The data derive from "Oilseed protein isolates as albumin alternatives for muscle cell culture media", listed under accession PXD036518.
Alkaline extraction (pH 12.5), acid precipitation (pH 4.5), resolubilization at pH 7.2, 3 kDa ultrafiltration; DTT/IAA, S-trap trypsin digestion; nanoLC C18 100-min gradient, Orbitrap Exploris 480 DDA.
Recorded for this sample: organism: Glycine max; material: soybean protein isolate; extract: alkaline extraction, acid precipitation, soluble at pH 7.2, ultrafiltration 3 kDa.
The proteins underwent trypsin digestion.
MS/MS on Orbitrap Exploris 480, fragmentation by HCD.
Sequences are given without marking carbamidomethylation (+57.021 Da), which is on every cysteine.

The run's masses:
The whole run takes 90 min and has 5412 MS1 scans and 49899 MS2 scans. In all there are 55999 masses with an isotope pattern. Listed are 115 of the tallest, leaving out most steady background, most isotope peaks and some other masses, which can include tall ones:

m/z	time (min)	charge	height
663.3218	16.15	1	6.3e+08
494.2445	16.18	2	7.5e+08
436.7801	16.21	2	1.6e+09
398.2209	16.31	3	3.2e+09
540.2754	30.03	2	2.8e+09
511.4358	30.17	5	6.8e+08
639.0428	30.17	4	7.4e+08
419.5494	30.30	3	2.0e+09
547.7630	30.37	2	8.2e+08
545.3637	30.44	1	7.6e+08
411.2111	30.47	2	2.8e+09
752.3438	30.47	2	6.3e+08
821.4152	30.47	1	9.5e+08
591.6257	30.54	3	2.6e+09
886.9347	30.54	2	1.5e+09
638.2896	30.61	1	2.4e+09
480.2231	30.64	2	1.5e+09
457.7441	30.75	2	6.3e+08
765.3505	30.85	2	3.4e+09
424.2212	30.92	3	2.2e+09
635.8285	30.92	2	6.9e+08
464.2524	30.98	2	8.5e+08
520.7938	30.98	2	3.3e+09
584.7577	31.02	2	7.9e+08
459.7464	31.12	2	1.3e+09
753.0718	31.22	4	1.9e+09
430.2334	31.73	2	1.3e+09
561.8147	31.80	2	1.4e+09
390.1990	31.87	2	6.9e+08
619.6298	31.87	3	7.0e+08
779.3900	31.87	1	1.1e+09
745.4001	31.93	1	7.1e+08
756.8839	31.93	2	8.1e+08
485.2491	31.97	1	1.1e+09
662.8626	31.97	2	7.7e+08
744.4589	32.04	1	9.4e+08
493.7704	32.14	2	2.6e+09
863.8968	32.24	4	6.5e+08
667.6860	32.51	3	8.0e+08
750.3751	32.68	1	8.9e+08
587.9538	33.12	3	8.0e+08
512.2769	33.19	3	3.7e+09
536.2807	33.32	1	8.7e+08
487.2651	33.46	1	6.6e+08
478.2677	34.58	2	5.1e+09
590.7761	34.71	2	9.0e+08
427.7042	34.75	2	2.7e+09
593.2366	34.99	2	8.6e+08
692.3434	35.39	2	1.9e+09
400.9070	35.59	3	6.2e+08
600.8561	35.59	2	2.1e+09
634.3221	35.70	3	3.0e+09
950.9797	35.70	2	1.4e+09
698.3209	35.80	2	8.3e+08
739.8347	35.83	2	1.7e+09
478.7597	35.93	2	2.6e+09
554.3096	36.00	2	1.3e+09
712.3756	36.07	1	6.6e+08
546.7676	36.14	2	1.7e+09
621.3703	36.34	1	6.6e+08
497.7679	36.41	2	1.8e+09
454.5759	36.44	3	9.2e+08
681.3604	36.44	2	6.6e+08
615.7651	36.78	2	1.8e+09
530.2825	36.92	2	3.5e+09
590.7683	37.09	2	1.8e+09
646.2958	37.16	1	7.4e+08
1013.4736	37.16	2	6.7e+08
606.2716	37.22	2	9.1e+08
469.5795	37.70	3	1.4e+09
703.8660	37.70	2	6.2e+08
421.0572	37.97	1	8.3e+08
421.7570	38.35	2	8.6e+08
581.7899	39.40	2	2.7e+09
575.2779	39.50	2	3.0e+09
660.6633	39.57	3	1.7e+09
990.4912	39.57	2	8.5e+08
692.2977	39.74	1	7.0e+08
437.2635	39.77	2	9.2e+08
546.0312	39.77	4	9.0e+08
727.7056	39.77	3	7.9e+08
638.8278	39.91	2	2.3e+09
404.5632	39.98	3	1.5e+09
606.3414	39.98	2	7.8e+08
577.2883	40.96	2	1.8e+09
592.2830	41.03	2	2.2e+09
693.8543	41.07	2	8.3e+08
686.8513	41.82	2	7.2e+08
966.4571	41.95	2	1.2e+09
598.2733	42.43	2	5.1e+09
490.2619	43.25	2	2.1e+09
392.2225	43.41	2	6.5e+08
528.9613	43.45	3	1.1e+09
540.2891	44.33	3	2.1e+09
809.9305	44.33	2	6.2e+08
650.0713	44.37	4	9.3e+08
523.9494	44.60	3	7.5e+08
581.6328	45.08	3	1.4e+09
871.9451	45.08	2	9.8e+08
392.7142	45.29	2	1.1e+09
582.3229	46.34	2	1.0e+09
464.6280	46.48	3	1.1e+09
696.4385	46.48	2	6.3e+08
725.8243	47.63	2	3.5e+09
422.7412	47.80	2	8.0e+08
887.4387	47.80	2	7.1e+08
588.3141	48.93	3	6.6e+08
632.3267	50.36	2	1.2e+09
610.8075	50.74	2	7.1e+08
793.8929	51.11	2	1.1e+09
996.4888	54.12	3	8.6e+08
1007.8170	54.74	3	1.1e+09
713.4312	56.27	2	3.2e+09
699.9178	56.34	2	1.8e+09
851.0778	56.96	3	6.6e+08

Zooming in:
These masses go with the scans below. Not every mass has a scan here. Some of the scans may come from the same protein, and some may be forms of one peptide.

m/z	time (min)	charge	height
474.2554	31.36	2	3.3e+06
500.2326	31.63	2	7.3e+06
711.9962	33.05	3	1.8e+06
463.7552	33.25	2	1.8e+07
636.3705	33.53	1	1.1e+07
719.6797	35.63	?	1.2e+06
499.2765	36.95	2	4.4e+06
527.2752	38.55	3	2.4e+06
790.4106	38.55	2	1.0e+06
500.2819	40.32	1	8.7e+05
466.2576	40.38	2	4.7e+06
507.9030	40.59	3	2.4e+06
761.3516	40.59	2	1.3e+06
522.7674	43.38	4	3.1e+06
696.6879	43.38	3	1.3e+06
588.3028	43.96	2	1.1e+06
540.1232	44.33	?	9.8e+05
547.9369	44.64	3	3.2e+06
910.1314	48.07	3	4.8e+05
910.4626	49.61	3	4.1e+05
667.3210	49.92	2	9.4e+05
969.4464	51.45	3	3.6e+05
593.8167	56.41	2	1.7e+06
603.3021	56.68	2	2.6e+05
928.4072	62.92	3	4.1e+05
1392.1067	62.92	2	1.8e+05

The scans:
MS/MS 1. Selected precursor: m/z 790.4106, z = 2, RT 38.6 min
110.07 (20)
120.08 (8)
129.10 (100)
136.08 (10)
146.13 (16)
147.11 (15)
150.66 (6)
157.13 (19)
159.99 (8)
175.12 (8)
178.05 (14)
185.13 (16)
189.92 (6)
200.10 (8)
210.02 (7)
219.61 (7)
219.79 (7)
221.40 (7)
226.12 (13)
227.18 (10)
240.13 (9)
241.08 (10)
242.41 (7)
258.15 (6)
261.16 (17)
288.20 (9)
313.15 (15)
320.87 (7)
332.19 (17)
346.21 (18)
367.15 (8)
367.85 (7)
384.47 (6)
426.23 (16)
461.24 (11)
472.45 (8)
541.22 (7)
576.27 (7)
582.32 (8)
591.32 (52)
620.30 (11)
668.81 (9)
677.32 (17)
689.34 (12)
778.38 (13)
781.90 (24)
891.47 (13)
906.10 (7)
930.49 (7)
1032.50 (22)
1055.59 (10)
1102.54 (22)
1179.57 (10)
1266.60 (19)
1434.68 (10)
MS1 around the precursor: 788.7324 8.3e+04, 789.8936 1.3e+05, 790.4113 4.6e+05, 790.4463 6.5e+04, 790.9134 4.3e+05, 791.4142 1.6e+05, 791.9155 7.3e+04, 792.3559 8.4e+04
Proposed sequence: LLNHGDQILDEANK
Match confidence: 90%
Lower-ranked matches: none in contention
Source protein: Beta-amylase (BMY1, P10538)
Peak assignments: imm. H = 110.07, y1-H2O = 129.10, y1 = 147.11, b2 = 227.18, y2 = 261.16, y3 = 332.19, y4 = 461.24, y5 = 576.27, y11++ = 620.30, y12-NH3++ = 668.81, y12++ = 677.32, b7 = 778.38, prec-NH3++ = 781.90, b8 = 891.47, y8 = 930.49, y10 = 1102.54

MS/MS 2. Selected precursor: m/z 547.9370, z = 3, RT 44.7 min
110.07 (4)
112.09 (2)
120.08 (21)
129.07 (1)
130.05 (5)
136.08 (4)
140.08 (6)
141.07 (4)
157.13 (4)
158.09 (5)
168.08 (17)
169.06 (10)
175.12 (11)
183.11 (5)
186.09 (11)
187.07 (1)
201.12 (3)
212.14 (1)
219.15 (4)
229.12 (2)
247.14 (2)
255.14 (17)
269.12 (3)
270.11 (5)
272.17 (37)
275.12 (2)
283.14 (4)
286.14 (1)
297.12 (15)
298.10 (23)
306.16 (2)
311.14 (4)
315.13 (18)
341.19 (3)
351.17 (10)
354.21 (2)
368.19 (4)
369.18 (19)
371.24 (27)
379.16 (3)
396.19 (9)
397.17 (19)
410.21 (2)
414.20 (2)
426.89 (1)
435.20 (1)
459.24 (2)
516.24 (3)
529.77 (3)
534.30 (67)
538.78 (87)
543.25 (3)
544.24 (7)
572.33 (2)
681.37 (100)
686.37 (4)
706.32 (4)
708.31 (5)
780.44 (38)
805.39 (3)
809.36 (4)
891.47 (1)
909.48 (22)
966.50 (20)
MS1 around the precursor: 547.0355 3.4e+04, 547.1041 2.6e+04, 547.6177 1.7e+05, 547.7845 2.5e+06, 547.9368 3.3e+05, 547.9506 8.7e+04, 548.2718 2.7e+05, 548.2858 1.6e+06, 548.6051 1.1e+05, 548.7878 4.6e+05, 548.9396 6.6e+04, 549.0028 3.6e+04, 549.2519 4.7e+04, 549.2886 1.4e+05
Proposed sequence: HHAILNFTCLEMR
Match confidence: 90%
Lower-ranked matches: none in contention
Source protein: Beta-amylase (BMY1, P10538)
Peak assignments: imm. H = 110.07, imm. R-NH3 = 112.09, imm. F = 120.08, y1-NH3 = 158.09, y1 = 175.12, b2 = 275.12, y2 = 306.16, y3 = 435.20, b5 = 572.33, b6 = 686.37, y5 = 708.31, y6 = 809.36
Probably co-isolated: QGEVFYVPR [z=2] - b2 = 186.09, y2 = 272.17, b3 = 315.13, y3 = 371.24, b4 = 414.20, y4 = 534.30, y5 = 681.37, y6 = 780.44, y7 = 909.48, y8 = 966.50

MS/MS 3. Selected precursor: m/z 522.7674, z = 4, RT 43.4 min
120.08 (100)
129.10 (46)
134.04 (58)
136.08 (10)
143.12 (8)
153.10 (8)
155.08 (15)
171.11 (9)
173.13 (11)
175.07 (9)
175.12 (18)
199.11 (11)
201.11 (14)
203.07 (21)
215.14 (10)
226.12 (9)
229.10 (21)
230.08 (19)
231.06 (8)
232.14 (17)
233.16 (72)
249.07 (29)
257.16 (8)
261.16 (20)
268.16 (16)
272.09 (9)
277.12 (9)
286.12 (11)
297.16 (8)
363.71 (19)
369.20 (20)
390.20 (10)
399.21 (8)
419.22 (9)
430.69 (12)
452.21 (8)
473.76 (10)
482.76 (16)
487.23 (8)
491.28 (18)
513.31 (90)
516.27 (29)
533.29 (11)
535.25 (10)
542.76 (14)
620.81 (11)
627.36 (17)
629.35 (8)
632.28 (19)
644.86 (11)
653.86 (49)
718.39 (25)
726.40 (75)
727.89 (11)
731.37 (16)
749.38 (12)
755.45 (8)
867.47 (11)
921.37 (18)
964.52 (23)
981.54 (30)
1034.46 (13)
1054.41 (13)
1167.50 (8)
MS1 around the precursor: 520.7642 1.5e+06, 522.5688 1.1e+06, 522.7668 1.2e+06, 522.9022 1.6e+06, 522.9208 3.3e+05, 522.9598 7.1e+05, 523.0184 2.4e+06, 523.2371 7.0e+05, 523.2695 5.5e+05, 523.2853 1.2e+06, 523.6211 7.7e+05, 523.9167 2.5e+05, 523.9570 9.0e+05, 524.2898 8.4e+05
Proposed sequence: NKEYLTVGVDNEPIFHGR
Match confidence: 98%
Lower-ranked matches: none in contention
Source protein: Beta-amylase (BMY1, P10538)
Peak assignments: imm. F = 120.08, imm. Y = 136.08, y1 = 175.12, b2-NH3 = 226.12, y2 = 232.14, y6++ = 363.71, y3 = 369.20, y7-H2O++ = 419.22, y4 = 516.27, b4 = 535.25, y9++ = 542.76, y11++ = 620.81, y5 = 629.35, y6 = 726.40, b6-H2O = 731.37, b6 = 749.38

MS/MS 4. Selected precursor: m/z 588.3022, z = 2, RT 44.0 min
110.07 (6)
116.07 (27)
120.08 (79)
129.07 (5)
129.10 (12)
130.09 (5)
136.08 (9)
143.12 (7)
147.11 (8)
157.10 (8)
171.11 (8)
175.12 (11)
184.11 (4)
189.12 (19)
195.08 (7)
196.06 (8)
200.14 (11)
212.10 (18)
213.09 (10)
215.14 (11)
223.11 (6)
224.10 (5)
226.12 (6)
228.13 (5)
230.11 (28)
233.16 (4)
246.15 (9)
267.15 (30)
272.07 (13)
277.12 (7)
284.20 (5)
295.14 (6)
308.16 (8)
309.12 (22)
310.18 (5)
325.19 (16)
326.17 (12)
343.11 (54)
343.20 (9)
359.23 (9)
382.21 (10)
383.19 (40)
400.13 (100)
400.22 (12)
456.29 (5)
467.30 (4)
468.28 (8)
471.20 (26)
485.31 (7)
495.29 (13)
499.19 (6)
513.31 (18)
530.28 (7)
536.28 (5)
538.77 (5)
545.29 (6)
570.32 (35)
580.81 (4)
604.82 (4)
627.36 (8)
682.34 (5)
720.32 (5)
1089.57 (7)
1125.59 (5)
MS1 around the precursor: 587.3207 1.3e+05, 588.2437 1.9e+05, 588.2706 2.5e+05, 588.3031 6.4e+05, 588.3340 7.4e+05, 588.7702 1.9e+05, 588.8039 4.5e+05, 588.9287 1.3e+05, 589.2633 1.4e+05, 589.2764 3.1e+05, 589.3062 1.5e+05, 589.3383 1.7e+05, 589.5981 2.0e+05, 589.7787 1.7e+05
Proposed sequence: VSGIHWWYK
Match confidence: 75%
Lower-ranked matches: none in contention
Source protein: Beta-amylase (BMY1, P10538), if the peptide is right
Peak assignments: imm. H = 110.07, y1-H2O = 129.10, y1-NH3 = 130.09, imm. Y = 136.08, y1 = 147.11, b3-H2O = 226.12, y2 = 310.18, y8++ = 538.77, y4 = 682.34

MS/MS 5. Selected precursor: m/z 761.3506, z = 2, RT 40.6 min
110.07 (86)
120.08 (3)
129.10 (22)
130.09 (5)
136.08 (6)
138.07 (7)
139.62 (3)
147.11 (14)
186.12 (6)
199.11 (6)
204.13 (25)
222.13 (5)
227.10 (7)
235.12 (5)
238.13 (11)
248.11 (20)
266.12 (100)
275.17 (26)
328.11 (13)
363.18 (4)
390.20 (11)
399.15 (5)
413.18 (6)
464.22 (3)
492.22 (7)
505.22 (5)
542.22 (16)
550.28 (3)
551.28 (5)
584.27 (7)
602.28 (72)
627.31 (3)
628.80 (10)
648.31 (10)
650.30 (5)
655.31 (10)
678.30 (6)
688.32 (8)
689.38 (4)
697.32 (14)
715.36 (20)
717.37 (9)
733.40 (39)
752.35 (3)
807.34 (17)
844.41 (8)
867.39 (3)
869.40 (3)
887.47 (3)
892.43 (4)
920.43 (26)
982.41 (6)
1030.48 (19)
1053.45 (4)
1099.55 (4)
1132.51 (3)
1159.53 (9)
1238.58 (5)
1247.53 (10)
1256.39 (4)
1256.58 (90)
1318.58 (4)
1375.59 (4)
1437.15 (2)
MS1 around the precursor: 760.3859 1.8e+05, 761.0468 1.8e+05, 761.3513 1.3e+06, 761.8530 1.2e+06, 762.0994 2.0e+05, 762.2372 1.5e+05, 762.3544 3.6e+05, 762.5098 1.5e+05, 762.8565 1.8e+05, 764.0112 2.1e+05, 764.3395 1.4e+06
Proposed sequence: AGHPEWELPDDAGK
Match confidence: 99%
Lower-ranked matches: none in contention
Source protein: Beta-amylase (BMY1, P10538)
Peak assignments: imm. H = 110.07, y1-H2O = 129.10, y1-NH3 = 130.09, y1 = 147.11, y2-H2O = 186.12, int. PE-CO = 199.11, y2 = 204.13, int. PE = 227.10, int. HP = 235.12, a3 = 238.13, b3-H2O = 248.11, b3 = 266.12, y3 = 275.17, int. PDD = 328.11, b4 = 363.18, y4 = 390.20, int. PDDA = 399.15, int. PEW = 413.18, a5 = 464.22, b5 = 492.22, y5 = 505.22, int. PEWE = 542.22, y6-H2O = 584.27, y6 = 602.28, y11++ = 628.80, a6 = 650.30, int. PEWEL = 655.31, b6 = 678.30, y12-H2O++ = 688.32, y12++ = 697.32, y7 = 715.36, prec-H2O++ = 752.35, b7 = 807.34, y8 = 844.41, a8 = 892.43, b8 = 920.43, y9 = 1030.48, b10 = 1132.51, y10 = 1159.53, y11-H2O = 1238.58, b11 = 1247.53, y11 = 1256.58, b12 = 1318.58, b13 = 1375.59

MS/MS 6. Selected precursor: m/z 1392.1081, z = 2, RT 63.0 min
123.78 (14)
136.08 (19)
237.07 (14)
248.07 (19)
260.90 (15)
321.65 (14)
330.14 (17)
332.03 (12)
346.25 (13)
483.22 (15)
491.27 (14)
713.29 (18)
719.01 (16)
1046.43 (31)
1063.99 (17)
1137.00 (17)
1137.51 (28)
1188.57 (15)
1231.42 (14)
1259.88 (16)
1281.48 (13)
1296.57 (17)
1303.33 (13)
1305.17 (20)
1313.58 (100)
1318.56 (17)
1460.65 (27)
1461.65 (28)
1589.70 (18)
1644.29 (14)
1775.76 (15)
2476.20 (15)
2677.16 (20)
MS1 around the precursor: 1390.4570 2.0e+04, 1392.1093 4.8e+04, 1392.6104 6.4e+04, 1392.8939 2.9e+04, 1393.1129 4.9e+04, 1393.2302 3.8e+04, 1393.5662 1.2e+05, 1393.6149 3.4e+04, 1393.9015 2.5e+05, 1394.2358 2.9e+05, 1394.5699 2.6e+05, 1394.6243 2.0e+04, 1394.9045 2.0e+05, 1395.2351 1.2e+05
Proposed sequence: YPSYPQSQGWEFPGIGEFQCYDK
Match confidence: 90%
Lower-ranked matches: none in contention
Source protein: a variant or close relative of Beta-amylase (BMY1, P10538)
Peak assignments: imm. Y = 136.08, b3-H2O = 330.14, y5 = 713.29, y8 = 1046.43, y19++ = 1137.00, y19++ iso1 = 1137.51, y11-NH3 = 1296.57, y11 = 1313.58, y12 = 1460.65, y12 iso1 = 1461.65, y13 = 1589.70, y14 = 1775.76

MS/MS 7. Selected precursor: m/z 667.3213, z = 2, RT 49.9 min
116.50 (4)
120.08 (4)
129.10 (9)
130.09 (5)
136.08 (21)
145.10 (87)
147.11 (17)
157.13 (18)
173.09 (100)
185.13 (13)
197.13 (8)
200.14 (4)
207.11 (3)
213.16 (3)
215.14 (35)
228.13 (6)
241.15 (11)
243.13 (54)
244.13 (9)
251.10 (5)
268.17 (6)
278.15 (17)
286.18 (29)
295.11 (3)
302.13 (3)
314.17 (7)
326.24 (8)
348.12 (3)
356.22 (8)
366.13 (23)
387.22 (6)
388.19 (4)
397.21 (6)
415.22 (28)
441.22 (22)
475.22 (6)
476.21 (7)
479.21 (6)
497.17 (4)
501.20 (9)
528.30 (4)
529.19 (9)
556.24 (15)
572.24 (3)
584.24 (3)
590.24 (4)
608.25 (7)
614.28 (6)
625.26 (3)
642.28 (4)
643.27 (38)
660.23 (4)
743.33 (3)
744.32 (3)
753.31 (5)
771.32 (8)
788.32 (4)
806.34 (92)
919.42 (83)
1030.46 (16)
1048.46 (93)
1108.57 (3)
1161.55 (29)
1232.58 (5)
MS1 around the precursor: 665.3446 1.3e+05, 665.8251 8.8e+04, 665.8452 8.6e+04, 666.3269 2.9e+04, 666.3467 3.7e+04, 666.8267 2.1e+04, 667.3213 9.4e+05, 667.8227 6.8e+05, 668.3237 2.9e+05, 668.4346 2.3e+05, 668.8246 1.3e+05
Proposed sequence: TAIEIYSDYMK
Match confidence: 99%
Lower-ranked matches: none in contention
Source protein: Beta-amylase (BMY1, P10538)
Peak assignments: y1-H2O = 129.10, y1-NH3 = 130.09, imm. Y = 136.08, a2 = 145.10, y1 = 147.11, int. AI-CO = 157.13, b2 = 173.09, int. AI = 185.13, int. IE-CO = 215.14, int. IE = 243.13, int. YS = 251.10, b3-H2O = 268.17, y2 = 278.15, b3 = 286.18, int. YM = 295.11, int. AIE = 314.17, int. YSD-H2O = 348.12, int. IEI = 356.22, int. YSD = 366.13, a4 = 387.22, b4-H2O = 397.21, b4 = 415.22, y3 = 441.22, int. IYSD = 479.21, int. SDYM = 497.17, b5 = 528.30, int. YSDY = 529.19, y4 = 556.24, y5-H2O = 625.26, y5 = 643.27, y6-H2O = 788.32, y6 = 806.34, y7 = 919.42, y8-H2O = 1030.46, y8 = 1048.46, y9 = 1161.55, y10 = 1232.58

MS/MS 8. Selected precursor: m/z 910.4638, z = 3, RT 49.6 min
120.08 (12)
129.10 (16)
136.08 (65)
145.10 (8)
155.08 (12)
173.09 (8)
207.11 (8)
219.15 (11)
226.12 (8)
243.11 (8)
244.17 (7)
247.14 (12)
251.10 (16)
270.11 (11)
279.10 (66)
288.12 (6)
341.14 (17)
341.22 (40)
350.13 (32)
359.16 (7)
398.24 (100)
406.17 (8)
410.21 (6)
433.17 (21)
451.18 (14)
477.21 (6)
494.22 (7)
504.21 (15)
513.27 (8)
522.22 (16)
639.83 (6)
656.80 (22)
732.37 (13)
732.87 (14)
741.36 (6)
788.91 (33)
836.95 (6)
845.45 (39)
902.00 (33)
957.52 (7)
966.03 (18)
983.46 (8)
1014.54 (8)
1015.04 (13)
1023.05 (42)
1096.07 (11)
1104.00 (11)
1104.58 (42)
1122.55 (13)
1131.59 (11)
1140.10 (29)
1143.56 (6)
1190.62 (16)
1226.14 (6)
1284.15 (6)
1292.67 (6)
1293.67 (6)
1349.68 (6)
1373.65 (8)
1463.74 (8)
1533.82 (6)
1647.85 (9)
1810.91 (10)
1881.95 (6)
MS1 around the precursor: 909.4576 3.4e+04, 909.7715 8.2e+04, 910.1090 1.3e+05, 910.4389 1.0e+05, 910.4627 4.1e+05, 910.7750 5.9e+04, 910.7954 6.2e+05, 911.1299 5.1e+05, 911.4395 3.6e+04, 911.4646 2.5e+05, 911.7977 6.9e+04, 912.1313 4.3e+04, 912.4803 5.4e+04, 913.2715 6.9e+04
Proposed sequence: YDATAYNQIILNARPQGVNNN[+0.9840]GPPK
Match confidence: 90%
Lower-ranked matches: none in contention
Source protein: a variant or close relative of Beta-amylase (BMY1, P10538)
Peak assignments: y1-H2O = 129.10, imm. Y = 136.08, int. AT-CO = 145.10, int. GP = 155.08, int. AT = 173.09, int. PQ = 226.12, int. NQ = 243.11, y2 = 244.17, a2 = 251.10, int. N[+0.9840]GP = 270.11, b2 = 279.10, int. DAT = 288.12, y3 = 341.22, b3 = 350.13, int. DATA = 359.16, y4 = 398.24, b4-H2O = 433.17, b4 = 451.18, int. AYNQ = 477.21, a5 = 494.22, b5-H2O = 504.21, y5 = 513.27, b5 = 522.22, y12++ = 639.83, y14++ = 732.37, y14++ iso1 = 732.87, y7 = 741.36, y15++ = 788.91, y16-NH3++ = 836.95, y16++ = 845.45, y17++ = 902.00, y18-NH3++ = 957.52, y18++ = 966.03, y19-NH3++ = 1014.54, y19-NH3++ iso1 = 1015.04, y19++ = 1023.05, y20-NH3++ = 1096.07, y20++ = 1104.58, y11 = 1122.55, y21-NH3++ = 1131.59, y21++ = 1140.10, y22++ = 1190.62, y23++ = 1226.14, y13 = 1349.68, y14 = 1463.74

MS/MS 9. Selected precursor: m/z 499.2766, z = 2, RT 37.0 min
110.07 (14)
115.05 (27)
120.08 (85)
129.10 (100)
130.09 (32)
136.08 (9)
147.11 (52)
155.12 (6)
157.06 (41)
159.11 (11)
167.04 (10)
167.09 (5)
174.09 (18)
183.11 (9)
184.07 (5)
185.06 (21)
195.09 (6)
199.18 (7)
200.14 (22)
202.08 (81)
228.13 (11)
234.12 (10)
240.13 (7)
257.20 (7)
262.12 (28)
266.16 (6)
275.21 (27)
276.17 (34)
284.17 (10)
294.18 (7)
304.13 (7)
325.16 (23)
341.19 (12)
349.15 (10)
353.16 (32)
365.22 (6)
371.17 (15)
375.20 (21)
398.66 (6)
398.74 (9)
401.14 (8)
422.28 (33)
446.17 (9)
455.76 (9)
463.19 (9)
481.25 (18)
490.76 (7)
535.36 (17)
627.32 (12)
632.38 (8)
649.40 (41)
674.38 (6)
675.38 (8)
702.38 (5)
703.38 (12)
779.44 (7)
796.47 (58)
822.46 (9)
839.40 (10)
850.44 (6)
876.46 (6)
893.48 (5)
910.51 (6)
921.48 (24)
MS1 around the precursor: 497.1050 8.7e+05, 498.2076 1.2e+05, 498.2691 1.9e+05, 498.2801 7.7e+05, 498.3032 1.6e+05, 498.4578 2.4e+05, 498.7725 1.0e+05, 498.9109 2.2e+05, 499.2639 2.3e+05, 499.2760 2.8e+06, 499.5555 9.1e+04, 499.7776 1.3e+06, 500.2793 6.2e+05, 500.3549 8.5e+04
Proposed sequence: SNFNIFKK
Match confidence: 99%
Lower-ranked matches: none in contention
Source protein: Beta-amylase (BMY1, P10538)
Peak assignments: imm. F = 120.08, y1-H2O = 129.10, y1-NH3 = 130.09, y1 = 147.11, a2 = 174.09, b2-H2O = 184.07, b2-NH3 = 185.06, int. NI-CO = 200.14, b2 = 202.08, int. NI = 228.13, int. NF-CO = 234.12, y2-H2O = 257.20, int. NF = 262.12, y2 = 275.21, int. FK = 276.17, b3 = 349.15, int. FNI = 375.20, y6++ = 398.74, y3 = 422.28, b4-NH3 = 446.17, y7++ = 455.76, b4 = 463.19, prec-NH3++ = 490.76, y4 = 535.36, y5-NH3 = 632.38, y5 = 649.40, y6-NH3 = 779.44, y6 = 796.47, y7-NH3 = 893.48, y7 = 910.51

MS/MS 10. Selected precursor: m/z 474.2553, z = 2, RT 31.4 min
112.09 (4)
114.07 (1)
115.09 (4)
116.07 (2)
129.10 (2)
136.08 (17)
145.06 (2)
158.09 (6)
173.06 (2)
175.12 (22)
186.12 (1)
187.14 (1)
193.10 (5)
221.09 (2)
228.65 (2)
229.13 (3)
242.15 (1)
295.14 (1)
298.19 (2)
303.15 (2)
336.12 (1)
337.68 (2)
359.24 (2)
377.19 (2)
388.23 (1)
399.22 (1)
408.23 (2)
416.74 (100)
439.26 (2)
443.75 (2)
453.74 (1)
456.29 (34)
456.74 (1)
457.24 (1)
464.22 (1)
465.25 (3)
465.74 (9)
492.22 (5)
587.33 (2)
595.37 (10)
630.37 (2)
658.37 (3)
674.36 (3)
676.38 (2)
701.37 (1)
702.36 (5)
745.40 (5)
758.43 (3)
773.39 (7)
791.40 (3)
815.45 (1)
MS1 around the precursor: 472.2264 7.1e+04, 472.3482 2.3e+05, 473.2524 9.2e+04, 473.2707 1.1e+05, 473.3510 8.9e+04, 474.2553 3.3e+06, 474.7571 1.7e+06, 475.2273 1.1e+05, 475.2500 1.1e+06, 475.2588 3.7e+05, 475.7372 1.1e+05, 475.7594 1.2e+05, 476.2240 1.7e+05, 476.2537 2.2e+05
Proposed sequence: DGYRPIAR
Match confidence: 99%
Lower-ranked matches: none in contention
Source protein: Beta-amylase (BMY1, P10538)
Peak assignments: imm. R-NH3 = 112.09, imm. Y = 136.08, a2 = 145.06, y1-NH3 = 158.09, b2 = 173.06, y1 = 175.12, int. GY-CO = 193.10, int. GY = 221.09, y4++ = 228.65, y2-NH3 = 229.13, b5++ = 295.14, y5-NH3++ = 298.19, b3 = 336.12, y3 = 359.24, int. GYR = 377.19, y6++ = 388.23, y7-NH3++ = 408.23, y7++ = 416.74, y4-NH3 = 439.26, y4 = 456.29, a4 = 464.22, prec-H2O++ = 465.25, prec-NH3++ = 465.74, b4 = 492.22, y5-NH3 = 595.37, a6 = 674.36, b6 = 702.36, a7 = 745.40, y6-NH3 = 758.43, b7 = 773.39, y7-NH3 = 815.45

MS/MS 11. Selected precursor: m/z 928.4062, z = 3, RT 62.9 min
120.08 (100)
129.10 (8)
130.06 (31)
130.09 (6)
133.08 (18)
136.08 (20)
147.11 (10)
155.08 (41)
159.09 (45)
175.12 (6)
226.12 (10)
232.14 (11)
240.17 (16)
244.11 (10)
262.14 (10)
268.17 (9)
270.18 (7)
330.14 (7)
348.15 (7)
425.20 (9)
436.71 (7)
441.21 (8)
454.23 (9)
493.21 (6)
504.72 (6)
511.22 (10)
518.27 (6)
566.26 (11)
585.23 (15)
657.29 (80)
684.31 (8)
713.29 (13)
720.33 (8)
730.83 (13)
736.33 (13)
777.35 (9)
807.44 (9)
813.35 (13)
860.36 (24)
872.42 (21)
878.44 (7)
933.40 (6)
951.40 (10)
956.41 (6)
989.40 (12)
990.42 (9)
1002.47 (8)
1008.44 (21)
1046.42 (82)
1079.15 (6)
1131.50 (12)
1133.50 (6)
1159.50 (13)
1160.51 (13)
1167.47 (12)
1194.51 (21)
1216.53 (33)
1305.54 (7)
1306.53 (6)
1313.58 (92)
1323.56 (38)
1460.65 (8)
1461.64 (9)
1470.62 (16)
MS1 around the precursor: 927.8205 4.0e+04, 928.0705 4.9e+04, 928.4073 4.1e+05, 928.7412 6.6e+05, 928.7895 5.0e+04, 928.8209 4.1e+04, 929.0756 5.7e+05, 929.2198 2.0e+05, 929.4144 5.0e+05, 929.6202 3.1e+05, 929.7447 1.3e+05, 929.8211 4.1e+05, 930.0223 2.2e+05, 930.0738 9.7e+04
The same neutral mass as scan 6, at another charge and at about the same time. The peaks in common include that scan's y5, y8, y11 and y12.
Proposed sequence: YPSYPQSQGWEFPGIGEFQCYDK
Match confidence: 98%
Lower-ranked matches: none in contention
Source protein: a variant or close relative of Beta-amylase (BMY1, P10538)
Peak assignments: imm. F = 120.08, y1-H2O = 129.10, y1-NH3 = 130.09, imm. Y = 136.08, y1 = 147.11, int. PG = 155.08, imm. W = 159.09, int. PQ = 226.12, int. GW = 244.11, y2 = 262.14, int. PGI = 268.17, b3-H2O = 330.14, b3 = 348.15, y3 = 425.20, int. PQSQ = 441.21, int. PGIGE = 454.23, b4-H2O = 493.21, b4 = 511.22, y4 = 585.23, y11++ = 657.29, int. PQSQGW = 684.31, y5 = 713.29, y12++ = 730.83, b6 = 736.33, y6 = 860.36, b8-H2O = 933.40, y7 = 989.40, b9 = 1008.44, y8 = 1046.42, y9 = 1159.50, y9 iso1 = 1160.51, b10 = 1194.51, y10 = 1216.53, b11-H2O = 1305.54, b11-NH3 = 1306.53, y11 = 1313.58, b11 = 1323.56, y12 = 1460.65, b12 = 1470.62

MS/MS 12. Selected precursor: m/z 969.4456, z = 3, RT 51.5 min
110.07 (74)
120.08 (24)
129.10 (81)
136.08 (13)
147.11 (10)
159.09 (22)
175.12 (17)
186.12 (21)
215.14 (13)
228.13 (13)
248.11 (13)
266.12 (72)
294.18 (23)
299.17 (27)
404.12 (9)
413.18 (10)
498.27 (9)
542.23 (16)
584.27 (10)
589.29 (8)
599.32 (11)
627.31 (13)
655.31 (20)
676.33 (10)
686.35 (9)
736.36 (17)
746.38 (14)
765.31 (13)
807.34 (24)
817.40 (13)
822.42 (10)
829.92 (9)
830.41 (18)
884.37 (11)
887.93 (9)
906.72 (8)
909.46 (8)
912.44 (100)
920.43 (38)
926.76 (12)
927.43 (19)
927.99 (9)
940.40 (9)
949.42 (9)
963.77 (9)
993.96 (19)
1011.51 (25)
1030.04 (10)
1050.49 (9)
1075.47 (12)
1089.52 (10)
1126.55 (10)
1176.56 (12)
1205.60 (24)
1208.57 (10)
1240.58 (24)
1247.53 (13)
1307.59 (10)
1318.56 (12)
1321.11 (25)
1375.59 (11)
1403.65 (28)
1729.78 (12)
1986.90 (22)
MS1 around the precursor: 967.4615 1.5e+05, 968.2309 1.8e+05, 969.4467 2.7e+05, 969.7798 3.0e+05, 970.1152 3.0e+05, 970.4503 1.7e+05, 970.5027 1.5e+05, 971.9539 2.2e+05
Against scan 5, this peptide measures about 1384.63 Da heavier. Shared peaks include that scan's b3, b7, b8, b11, b12, b13 and y1. Shifted by that mass, divided by the ion's charge: that scan's y6 to 1986.90 (y18 here), y11++ to 1321.11 (y23++ here).
Proposed sequence: AGHPEWELPDDAGKYNDVPESTGFFK
Match confidence: 99%
Lower-ranked matches: none in contention
Source protein: Beta-amylase (BMY1, P10538)
Peak assignments: imm. H = 110.07, imm. F = 120.08, y1-H2O = 129.10, imm. Y = 136.08, y1 = 147.11, imm. W = 159.09, int. GK = 186.12, b3-H2O = 248.11, b3 = 266.12, y2 = 294.18, int. PEW = 413.18, y4 = 498.27, int. PEWE = 542.23, int. PDDAGK = 584.27, y5 = 599.32, int. PEWEL = 655.31, y6 = 686.35, b7 = 807.34, y15++ = 830.41, y8 = 912.44, b8 = 920.43, y24+++ = 926.76, prec-NH3+++ = 963.77, y18++ = 993.96, y9 = 1011.51, y19++ = 1050.49, y10 = 1126.55, y11 = 1240.58, b11 = 1247.53, b12 = 1318.56, y23++ = 1321.11, b13 = 1375.59, y12 = 1403.65, y18 = 1986.90

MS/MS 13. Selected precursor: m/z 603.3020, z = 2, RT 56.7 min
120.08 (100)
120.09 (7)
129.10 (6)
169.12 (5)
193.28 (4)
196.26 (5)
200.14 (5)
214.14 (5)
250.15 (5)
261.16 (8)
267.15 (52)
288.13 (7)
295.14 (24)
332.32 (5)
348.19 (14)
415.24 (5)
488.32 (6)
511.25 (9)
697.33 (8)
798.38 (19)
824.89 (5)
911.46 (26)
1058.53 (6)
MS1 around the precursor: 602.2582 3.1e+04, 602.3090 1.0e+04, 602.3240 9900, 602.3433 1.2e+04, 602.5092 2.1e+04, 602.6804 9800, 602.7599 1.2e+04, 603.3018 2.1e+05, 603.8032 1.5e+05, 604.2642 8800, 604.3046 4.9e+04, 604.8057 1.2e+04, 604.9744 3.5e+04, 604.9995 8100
Proposed sequence: FFLTWYSNK
Match confidence: 99%
Lower-ranked matches: none in contention
Source protein: Beta-amylase (BMY1, P10538)
Peak assignments: imm. F = 120.08, y1-H2O = 129.10, y2 = 261.16, a2 = 267.15, int. TW = 288.13, b2 = 295.14, y3 = 348.19, y4 = 511.25, y5 = 697.33, y6 = 798.38, y7 = 911.46, y8 = 1058.53

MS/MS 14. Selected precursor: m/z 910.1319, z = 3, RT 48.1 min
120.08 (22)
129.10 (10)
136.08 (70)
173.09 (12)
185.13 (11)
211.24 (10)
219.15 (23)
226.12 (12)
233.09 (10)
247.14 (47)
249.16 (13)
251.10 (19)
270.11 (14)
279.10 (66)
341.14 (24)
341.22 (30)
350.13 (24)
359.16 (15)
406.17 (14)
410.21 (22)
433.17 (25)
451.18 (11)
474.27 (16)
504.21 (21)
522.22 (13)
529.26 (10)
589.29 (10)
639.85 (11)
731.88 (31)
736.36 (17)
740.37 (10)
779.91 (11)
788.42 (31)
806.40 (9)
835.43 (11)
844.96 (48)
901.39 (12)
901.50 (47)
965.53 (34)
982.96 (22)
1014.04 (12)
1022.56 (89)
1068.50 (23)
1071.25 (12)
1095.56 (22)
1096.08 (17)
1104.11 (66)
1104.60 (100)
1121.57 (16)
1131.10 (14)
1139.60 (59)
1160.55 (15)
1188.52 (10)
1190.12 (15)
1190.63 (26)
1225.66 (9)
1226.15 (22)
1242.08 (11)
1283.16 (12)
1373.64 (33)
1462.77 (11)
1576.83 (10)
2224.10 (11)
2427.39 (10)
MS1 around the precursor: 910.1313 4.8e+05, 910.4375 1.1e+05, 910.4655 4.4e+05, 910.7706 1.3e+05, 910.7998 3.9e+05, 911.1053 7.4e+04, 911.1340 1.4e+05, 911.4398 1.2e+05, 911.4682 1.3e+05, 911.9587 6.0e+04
Relative to scan 8, the neutral mass is about 1.00 Da lighter. The peaks in common include scan 8's b2, b3, b4, b5 and y3. Shifted by that mass, divided by the ion's charge: that scan's y7 to 740.37, y11 to 1121.57, y14++ to 731.88, y15++ to 788.42, y16++ to 844.96.
Proposed sequence: YDATAYNQIILNARPQGVNNNGPPK
Match confidence: 99%
Lower-ranked matches: none in contention
Source protein: a variant or close relative of Beta-amylase (BMY1, P10538)
Peak assignments: y1-H2O = 129.10, imm. Y = 136.08, int. AT = 173.09, int. PQ = 226.12, a2 = 251.10, b2 = 279.10, y3 = 341.22, b3 = 350.13, int. DATA = 359.16, b4-H2O = 433.17, b4 = 451.18, b5-H2O = 504.21, b5 = 522.22, y14++ = 731.88, y7 = 740.37, y15-NH3++ = 779.91, y15++ = 788.42, y16++ = 844.96, y17++ = 901.50, y18++ = 965.53, y19-NH3++ = 1014.04, y19++ = 1022.56, y11 = 1121.57, y21++ = 1139.60, y22++ = 1190.12, y23++ = 1225.66, y23++ iso1 = 1226.15, y24++ = 1283.16

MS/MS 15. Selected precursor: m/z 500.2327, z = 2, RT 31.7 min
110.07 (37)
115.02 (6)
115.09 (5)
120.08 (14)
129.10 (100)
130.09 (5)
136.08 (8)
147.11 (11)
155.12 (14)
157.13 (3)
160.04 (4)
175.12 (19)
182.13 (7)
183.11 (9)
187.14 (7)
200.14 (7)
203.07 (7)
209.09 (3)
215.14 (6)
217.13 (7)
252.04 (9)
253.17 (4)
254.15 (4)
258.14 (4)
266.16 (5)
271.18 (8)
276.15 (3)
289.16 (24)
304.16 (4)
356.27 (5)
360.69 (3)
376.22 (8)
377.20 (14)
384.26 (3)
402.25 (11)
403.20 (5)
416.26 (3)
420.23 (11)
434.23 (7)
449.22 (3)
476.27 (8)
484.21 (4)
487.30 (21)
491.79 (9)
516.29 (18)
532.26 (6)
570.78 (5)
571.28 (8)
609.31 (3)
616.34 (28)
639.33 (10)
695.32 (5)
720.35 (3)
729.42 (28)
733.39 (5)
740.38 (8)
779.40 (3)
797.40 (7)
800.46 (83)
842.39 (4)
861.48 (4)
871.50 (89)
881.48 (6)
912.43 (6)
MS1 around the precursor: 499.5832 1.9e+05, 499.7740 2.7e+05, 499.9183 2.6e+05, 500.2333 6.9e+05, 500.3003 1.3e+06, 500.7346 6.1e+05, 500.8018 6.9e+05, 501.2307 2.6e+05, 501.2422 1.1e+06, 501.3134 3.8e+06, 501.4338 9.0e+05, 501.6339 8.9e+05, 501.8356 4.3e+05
Proposed sequence: SN[+0.9840]GTYVTEK
Match confidence: 90%
Lower-ranked matches: none in contention
Source protein: Beta-amylase (BMY1, P10538)
Peak assignments: y1-H2O = 129.10, y1-NH3 = 130.09, imm. Y = 136.08, y1 = 147.11, b2 = 203.07, y2-H2O = 258.14, y2 = 276.15, y3 = 377.20, y4 = 476.27, y5 = 639.33, y6 = 740.38, y7-H2O = 779.40, y7 = 797.40, y8 = 912.43

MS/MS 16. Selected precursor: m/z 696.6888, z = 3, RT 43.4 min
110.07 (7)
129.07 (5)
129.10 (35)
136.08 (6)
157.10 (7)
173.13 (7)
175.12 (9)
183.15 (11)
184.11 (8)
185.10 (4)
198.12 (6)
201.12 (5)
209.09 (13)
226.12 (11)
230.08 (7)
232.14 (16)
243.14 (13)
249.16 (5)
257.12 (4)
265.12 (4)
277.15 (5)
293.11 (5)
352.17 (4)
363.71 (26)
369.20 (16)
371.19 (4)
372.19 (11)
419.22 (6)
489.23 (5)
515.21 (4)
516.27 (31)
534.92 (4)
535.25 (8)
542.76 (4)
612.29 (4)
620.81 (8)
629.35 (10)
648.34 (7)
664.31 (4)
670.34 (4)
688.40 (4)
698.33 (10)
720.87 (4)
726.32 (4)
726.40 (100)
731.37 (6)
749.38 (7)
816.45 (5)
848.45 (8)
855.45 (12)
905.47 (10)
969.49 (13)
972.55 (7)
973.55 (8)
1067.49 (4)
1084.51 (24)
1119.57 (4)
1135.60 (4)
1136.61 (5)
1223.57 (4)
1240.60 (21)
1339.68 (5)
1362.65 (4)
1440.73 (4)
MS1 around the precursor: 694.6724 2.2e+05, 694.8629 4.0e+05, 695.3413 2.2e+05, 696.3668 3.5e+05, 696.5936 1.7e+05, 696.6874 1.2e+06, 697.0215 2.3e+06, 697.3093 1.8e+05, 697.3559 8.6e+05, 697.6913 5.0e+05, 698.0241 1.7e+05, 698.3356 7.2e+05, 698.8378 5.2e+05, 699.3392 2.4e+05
The same neutral mass as scan 3, in a different charge state and at about the same time. Shared peaks include that scan's y2, y3, y4, y5, y6, y6++, y9++ and y11++.
Proposed sequence: NKEYLTVGVDNEPIFHGR
Match confidence: 98%
Lower-ranked matches: none in contention
Source protein: Beta-amylase (BMY1, P10538)
Peak assignments: imm. H = 110.07, int. VG-CO = 129.10, imm. Y = 136.08, int. VG = 157.10, int. TV-CO = 173.13, y1 = 175.12, y3++ = 185.10, int. TV = 201.12, b2-NH3 = 226.12, int. DN = 230.08, y2 = 232.14, b2 = 243.14, int. YL-CO = 249.16, int. EY-CO = 265.12, int. YL = 277.15, int. EY = 293.11, y3-NH3 = 352.17, y6++ = 363.71, y3 = 369.20, int. VGVD = 371.19, b3 = 372.19, y7-H2O++ = 419.22, y4 = 516.27, b4 = 535.25, y9++ = 542.76, y11-NH3++ = 612.29, y11++ = 620.81, y5 = 629.35, b5 = 648.34, y12++ = 670.34, y13++ = 720.87, y6 = 726.40, b6-H2O = 731.37, b6 = 749.38, b7 = 848.45, y7 = 855.45, b8 = 905.47, y8 = 969.49, y9-NH3 = 1067.49, y9 = 1084.51, b10 = 1119.57, y11-NH3 = 1223.57, y11 = 1240.60, y12 = 1339.68, b12 = 1362.65, y13 = 1440.73

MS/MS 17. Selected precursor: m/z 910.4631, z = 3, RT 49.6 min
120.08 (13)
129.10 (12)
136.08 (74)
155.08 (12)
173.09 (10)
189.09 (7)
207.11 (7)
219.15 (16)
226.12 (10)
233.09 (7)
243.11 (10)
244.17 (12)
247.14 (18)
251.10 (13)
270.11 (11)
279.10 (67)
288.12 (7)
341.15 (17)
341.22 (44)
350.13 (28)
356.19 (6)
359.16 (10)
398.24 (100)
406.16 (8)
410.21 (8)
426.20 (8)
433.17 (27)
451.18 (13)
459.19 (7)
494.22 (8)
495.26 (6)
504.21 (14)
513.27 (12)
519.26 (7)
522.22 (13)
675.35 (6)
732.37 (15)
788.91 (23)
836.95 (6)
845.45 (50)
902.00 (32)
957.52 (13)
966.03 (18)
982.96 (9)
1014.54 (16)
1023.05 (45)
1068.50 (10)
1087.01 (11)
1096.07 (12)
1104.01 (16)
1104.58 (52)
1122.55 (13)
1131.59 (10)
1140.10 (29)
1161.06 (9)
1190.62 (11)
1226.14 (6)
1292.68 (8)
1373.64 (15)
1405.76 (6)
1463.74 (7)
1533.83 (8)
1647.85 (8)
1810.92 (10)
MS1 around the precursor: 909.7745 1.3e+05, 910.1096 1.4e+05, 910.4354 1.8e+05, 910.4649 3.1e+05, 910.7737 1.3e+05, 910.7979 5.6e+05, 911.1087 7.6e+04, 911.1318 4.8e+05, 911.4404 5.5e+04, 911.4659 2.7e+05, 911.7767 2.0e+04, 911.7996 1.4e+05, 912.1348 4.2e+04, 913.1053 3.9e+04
The same precursor as scan 8 and at about the same time. Recurring here: that scan's y16++, y17++, y18++, y19++, y20++, y21++, y22++ and y23++.
Proposed sequence: YDATAYNQIILNARPQGVNNN[+0.9840]GPPK
Match confidence: 85%
Lower-ranked matches: none in contention
Source protein: a variant or close relative of Beta-amylase (BMY1, P10538)
Peak assignments: y1-H2O = 129.10, imm. Y = 136.08, int. GP = 155.08, int. AT = 173.09, int. PQ = 226.12, int. NQ = 243.11, y2 = 244.17, a2 = 251.10, int. N[+0.9840]GP = 270.11, b2 = 279.10, int. DAT = 288.12, y3 = 341.22, b3 = 350.13, int. NQI = 356.19, int. DATA = 359.16, y4 = 398.24, b4-H2O = 433.17, b4 = 451.18, a5 = 494.22, b5-H2O = 504.21, y5 = 513.27, int. YNQI = 519.26, b5 = 522.22, y13++ = 675.35, y14++ = 732.37, y15++ = 788.91, y16-NH3++ = 836.95, y16++ = 845.45, y17++ = 902.00, y18-NH3++ = 957.52, y18++ = 966.03, y19-NH3++ = 1014.54, y19++ = 1023.05, y20-NH3++ = 1096.07, y20++ = 1104.58, y11 = 1122.55, y21-NH3++ = 1131.59, y21++ = 1140.10, y22++ = 1190.62, y23++ = 1226.14, y14 = 1463.74

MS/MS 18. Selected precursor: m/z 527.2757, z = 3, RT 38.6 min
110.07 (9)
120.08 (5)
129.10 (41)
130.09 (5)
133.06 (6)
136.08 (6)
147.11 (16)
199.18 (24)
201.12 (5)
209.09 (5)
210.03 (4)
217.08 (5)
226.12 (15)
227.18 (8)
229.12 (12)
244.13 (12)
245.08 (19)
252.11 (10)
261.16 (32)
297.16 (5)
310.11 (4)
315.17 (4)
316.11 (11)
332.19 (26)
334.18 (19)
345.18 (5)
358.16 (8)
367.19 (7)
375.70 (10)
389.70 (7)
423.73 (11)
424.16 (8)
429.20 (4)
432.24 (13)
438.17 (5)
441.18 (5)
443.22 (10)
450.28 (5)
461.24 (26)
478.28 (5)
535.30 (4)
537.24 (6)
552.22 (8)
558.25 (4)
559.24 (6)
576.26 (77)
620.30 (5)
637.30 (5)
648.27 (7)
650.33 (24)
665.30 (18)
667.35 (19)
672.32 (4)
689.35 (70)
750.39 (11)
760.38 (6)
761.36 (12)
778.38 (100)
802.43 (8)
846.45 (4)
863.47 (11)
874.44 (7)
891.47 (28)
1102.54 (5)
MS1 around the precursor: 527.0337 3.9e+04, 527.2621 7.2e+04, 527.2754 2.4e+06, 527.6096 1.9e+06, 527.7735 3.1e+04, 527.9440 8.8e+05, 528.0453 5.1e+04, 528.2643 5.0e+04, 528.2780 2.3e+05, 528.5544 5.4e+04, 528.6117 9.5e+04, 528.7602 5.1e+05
The same neutral mass as scan 1, in a different charge state and at about the same time. Shared peaks include that scan's b8, y1, y2, y3, y4, y5, y10 and y11++.
Proposed sequence: LLNHGDQILDEANK
Match confidence: 99%
Lower-ranked matches: none in contention
Source protein: Beta-amylase (BMY1, P10538)
Peak assignments: imm. H = 110.07, y1-H2O = 129.10, y1-NH3 = 130.09, y1 = 147.11, a2 = 199.18, int. LD-CO = 201.12, int. DE-CO = 217.08, b2 = 227.18, int. LD = 229.12, y2-NH3 = 244.13, int. DE = 245.08, int. NH = 252.11, y2 = 261.16, int. HGD = 310.11, y3-NH3 = 315.17, int. DEA = 316.11, y3 = 332.19, y6++ = 345.18, int. LDE = 358.16, b7++ = 389.70, int. NHGD = 424.16, int. LDEA = 429.20, int. HGDQ = 438.17, y4-H2O = 443.22, a4 = 450.28, y4 = 461.24, b4 = 478.28, b5 = 535.30, y5-H2O = 558.25, y5-NH3 = 559.24, y5 = 576.26, y11++ = 620.30, b6 = 650.33, y6-NH3 = 672.32, y6 = 689.35, a7 = 750.39, b7-H2O = 760.38, b7-NH3 = 761.36, b7 = 778.38, y7 = 802.43, a8 = 863.47, b8-NH3 = 874.44, b8 = 891.47, y10 = 1102.54

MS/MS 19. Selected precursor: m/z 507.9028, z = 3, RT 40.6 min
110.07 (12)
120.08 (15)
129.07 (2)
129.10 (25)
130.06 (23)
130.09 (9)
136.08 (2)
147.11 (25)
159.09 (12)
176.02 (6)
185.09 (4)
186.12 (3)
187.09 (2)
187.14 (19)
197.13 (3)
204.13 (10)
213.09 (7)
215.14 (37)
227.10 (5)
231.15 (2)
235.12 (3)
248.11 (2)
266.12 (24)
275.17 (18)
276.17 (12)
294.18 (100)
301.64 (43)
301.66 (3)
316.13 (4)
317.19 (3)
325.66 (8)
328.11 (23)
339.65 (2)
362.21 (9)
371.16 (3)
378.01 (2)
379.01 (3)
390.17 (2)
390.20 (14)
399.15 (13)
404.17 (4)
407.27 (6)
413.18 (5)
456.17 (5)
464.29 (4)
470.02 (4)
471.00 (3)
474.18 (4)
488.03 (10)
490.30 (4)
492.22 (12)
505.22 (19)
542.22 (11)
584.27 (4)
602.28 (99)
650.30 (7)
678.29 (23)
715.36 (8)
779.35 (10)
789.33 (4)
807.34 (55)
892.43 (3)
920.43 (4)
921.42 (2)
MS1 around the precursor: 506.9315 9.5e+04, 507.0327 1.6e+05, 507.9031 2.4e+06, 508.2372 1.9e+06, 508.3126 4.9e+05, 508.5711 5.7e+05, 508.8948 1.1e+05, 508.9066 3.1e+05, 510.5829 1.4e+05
The same neutral mass as scan 5, at another charge and at about the same time. The peaks in common include scan 5's b8, y1, y2, y3, y4, y5, y6 and y7.
Proposed sequence: AGHPEWELPDDAGK
Match confidence: 99%
Lower-ranked matches: none in contention
Source protein: Beta-amylase (BMY1, P10538)
Peak assignments: imm. H = 110.07, b2 = 129.07, y1-H2O = 129.10, y1-NH3 = 130.09, y1 = 147.11, imm. W = 159.09, int. PD-CO = 185.09, y2-H2O = 186.12, y2 = 204.13, int. PD = 213.09, int. PE = 227.10, int. HP = 235.12, b3-H2O = 248.11, b3 = 266.12, y3 = 275.17, y6++ = 301.64, int. EW = 316.13, int. PDD = 328.11, b6++ = 339.65, y4 = 390.20, int. PDDA = 399.15, b7++ = 404.17, int. PEW = 413.18, int. PDDAG = 456.17, b5 = 492.22, y5 = 505.22, int. PEWE = 542.22, y6-H2O = 584.27, y6 = 602.28, a6 = 650.30, b6 = 678.29, y7 = 715.36, a7 = 779.35, b7-H2O = 789.33, b7 = 807.34, a8 = 892.43, b8 = 920.43

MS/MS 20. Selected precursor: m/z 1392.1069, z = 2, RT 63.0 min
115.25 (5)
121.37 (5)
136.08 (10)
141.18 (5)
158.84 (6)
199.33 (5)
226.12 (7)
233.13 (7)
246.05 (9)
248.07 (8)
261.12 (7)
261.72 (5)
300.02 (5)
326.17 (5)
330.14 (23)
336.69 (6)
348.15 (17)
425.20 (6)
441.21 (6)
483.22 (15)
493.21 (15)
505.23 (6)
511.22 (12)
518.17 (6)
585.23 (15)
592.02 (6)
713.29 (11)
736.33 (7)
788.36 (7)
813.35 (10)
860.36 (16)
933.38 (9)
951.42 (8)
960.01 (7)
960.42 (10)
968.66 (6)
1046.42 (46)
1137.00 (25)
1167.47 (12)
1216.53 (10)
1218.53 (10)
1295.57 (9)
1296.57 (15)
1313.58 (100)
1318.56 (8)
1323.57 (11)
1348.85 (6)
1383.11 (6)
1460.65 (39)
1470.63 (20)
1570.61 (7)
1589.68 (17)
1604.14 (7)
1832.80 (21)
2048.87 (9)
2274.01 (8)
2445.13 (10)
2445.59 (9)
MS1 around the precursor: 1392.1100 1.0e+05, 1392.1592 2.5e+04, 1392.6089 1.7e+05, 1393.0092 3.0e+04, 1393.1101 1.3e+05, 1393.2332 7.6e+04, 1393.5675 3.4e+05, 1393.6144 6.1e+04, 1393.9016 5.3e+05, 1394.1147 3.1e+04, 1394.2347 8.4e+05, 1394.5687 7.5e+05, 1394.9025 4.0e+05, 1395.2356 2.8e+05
Same precursor as scan 6 and at about the same time. Recurring here: scan 6's y5, y8, y11, y12, y13 and y19++.
Proposed sequence: YPSYPQSQGWEFPGIGEFQCYDK
Match confidence: 99%
Lower-ranked matches: none in contention
Source protein: a variant or close relative of Beta-amylase (BMY1, P10538)
Peak assignments: imm. Y = 136.08, int. PQ = 226.12, a2 = 233.13, b2 = 261.12, b3-H2O = 330.14, b3 = 348.15, y3 = 425.20, int. PQSQ = 441.21, a4 = 483.22, b4-H2O = 493.21, b4 = 511.22, y4 = 585.23, y5 = 713.29, b6 = 736.33, y6 = 860.36, b8 = 951.42, y8 = 1046.42, y19++ = 1137.00, y10 = 1216.53, y20++ = 1218.53, y11-H2O = 1295.57, y11-NH3 = 1296.57, y11 = 1313.58, b11 = 1323.57, prec-H2O++ = 1383.11, y12 = 1460.65, b12 = 1470.63, y13 = 1589.68, y15 = 1832.80

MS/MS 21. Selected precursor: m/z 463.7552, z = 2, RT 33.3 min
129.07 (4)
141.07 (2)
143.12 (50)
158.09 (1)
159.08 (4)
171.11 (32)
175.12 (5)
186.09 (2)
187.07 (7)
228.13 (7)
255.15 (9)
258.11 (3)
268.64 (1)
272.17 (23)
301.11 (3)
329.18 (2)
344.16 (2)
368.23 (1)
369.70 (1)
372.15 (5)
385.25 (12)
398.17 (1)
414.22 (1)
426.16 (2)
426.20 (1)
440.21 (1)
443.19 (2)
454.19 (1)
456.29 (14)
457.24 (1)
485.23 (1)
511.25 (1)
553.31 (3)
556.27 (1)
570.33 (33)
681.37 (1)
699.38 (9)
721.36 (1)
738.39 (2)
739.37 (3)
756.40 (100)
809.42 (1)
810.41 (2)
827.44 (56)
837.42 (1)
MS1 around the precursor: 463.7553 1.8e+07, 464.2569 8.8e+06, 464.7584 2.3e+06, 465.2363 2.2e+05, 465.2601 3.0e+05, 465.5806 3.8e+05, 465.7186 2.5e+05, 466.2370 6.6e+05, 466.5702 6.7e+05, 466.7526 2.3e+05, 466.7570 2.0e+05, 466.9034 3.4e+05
Proposed sequence: VAGENALPR
Match confidence: 99%
Lower-ranked matches: none in contention
Source protein: Beta-amylase (BMY1, P10538)
Peak assignments: int. AG = 129.07, a2 = 143.12, y1-NH3 = 158.09, int. GE-CO = 159.08, b2 = 171.11, y1 = 175.12, int. NA = 186.09, int. GE = 187.07, b3 = 228.13, y2-NH3 = 255.15, int. AGE = 258.11, y2 = 272.17, int. GEN = 301.11, y3-NH3 = 368.23, y7-H2O++ = 369.70, int. AGEN = 372.15, y3 = 385.25, y8++ = 414.22, b5-NH3 = 454.19, y4 = 456.29, y5-NH3 = 553.31, y5 = 570.33, y6-H2O = 681.37, y6 = 699.38, y7-H2O = 738.39, y7-NH3 = 739.37, y7 = 756.40, y8-H2O = 809.42, y8-NH3 = 810.41, y8 = 827.44

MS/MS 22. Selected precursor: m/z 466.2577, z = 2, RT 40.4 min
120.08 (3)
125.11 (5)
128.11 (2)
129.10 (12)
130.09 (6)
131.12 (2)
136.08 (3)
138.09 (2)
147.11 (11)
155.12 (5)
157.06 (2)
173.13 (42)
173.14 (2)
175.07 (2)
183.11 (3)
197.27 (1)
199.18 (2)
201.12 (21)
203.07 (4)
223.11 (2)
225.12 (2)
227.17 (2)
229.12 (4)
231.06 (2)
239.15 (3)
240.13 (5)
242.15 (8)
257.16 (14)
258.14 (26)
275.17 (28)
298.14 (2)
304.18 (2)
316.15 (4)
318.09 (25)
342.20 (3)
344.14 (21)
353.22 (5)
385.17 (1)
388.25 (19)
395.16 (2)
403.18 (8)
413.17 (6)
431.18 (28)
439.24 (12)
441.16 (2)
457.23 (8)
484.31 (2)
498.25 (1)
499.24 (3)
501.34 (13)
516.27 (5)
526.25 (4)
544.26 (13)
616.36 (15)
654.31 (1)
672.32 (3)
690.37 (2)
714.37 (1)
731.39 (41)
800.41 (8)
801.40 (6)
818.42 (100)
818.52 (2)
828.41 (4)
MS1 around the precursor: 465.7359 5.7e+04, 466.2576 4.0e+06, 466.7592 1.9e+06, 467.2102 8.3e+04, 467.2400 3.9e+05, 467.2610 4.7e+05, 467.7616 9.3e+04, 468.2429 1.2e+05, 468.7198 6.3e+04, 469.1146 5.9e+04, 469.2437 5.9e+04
Proposed sequence: LSDDLLQK
Match confidence: 99%
Lower-ranked matches: none in contention
Source protein: Beta-amylase (BMY1, P10538)
Peak assignments: y1-H2O = 129.10, y1-NH3 = 130.09, y1 = 147.11, a2 = 173.13, int. SD-CO = 175.07, b2-H2O = 183.11, int. LL-CO = 199.18, b2 = 201.12, int. SD = 203.07, int. LL = 227.17, int. DL = 229.12, int. DD = 231.06, int. LQ = 242.15, y2-H2O = 257.16, y2-NH3 = 258.14, y2 = 275.17, b3-H2O = 298.14, b3 = 316.15, int. SDD = 318.09, int. DLL = 342.20, int. DDL = 344.14, y3 = 388.25, a4 = 403.18, b4-H2O = 413.17, b4 = 431.18, int. DDLL = 457.23, y4-NH3 = 484.31, y4 = 501.34, a5 = 516.27, b5-H2O = 526.25, b5 = 544.26, y5 = 616.36, y6-NH3 = 714.37, y6 = 731.39, y7-H2O = 800.41, y7-NH3 = 801.40, y7 = 818.42

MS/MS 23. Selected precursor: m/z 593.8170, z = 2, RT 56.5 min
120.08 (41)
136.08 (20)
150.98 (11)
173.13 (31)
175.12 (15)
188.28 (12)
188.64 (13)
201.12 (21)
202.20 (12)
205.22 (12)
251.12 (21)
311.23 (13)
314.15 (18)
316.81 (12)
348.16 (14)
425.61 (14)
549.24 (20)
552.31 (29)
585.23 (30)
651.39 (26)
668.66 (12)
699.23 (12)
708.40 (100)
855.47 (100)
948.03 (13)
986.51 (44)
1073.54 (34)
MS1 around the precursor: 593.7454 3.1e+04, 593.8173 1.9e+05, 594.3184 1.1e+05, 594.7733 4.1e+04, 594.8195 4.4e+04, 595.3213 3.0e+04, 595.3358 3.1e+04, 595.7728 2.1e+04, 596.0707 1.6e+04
Proposed sequence: LSMFGVTYLR
Match confidence: 99%
Lower-ranked matches: none in contention
Source protein: Beta-amylase (BMY1, P10538)
Peak assignments: imm. F = 120.08, imm. Y = 136.08, a2 = 173.13, y1 = 175.12, b2 = 201.12, b3-H2O = 314.15, y4 = 552.31, y5 = 651.39, y6 = 708.40, y7 = 855.47, y8 = 986.51, y9 = 1073.54

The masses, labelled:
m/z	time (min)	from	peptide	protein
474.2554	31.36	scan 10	DGYRPIAR	BMY1
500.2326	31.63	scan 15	SN[+0.9840]GTYVTEK	BMY1
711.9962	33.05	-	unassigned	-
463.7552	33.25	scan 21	VAGENALPR	BMY1
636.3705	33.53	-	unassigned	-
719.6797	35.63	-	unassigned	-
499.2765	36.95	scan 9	SNFNIFKK	BMY1
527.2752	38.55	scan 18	LLNHGDQILDEANK	BMY1
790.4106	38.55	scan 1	LLNHGDQILDEANK	BMY1
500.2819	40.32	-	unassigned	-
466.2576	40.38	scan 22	LSDDLLQK	BMY1
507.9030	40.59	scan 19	AGHPEWELPDDAGK	BMY1
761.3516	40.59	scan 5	AGHPEWELPDDAGK	BMY1
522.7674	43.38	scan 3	NKEYLTVGVDNEPIFHGR	BMY1
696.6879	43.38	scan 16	NKEYLTVGVDNEPIFHGR	BMY1
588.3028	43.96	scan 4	VSGIHWWYK (uncertain)	BMY1, if the peptide is right
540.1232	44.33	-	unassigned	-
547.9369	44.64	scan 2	HHAILNFTCLEMR	BMY1
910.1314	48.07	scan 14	YDATAYNQIILNARPQGVNNNGPPK	a variant or close relative of BMY1
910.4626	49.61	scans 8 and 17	YDATAYNQIILNARPQGVNNN[+0.9840]GPPK	a variant or close relative of BMY1
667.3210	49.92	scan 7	TAIEIYSDYMK	BMY1
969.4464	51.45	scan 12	AGHPEWELPDDAGKYNDVPESTGFFK	BMY1
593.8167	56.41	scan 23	LSMFGVTYLR	BMY1
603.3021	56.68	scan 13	FFLTWYSNK	BMY1
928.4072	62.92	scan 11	YPSYPQSQGWEFPGIGEFQCYDK	a variant or close relative of BMY1
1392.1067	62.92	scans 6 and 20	YPSYPQSQGWEFPGIGEFQCYDK	a variant or close relative of BMY1

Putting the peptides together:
- Scans 1, 2, 3, 5, 6, 7, 8, 9, 10, 11, 12, 13, 14, 15, 16, 17, 18, 19, 20, 21, 22 and 23: 15 peptides of Beta-amylase (BMY1, P10538) or of its close relatives. Scan 4 may belong here too.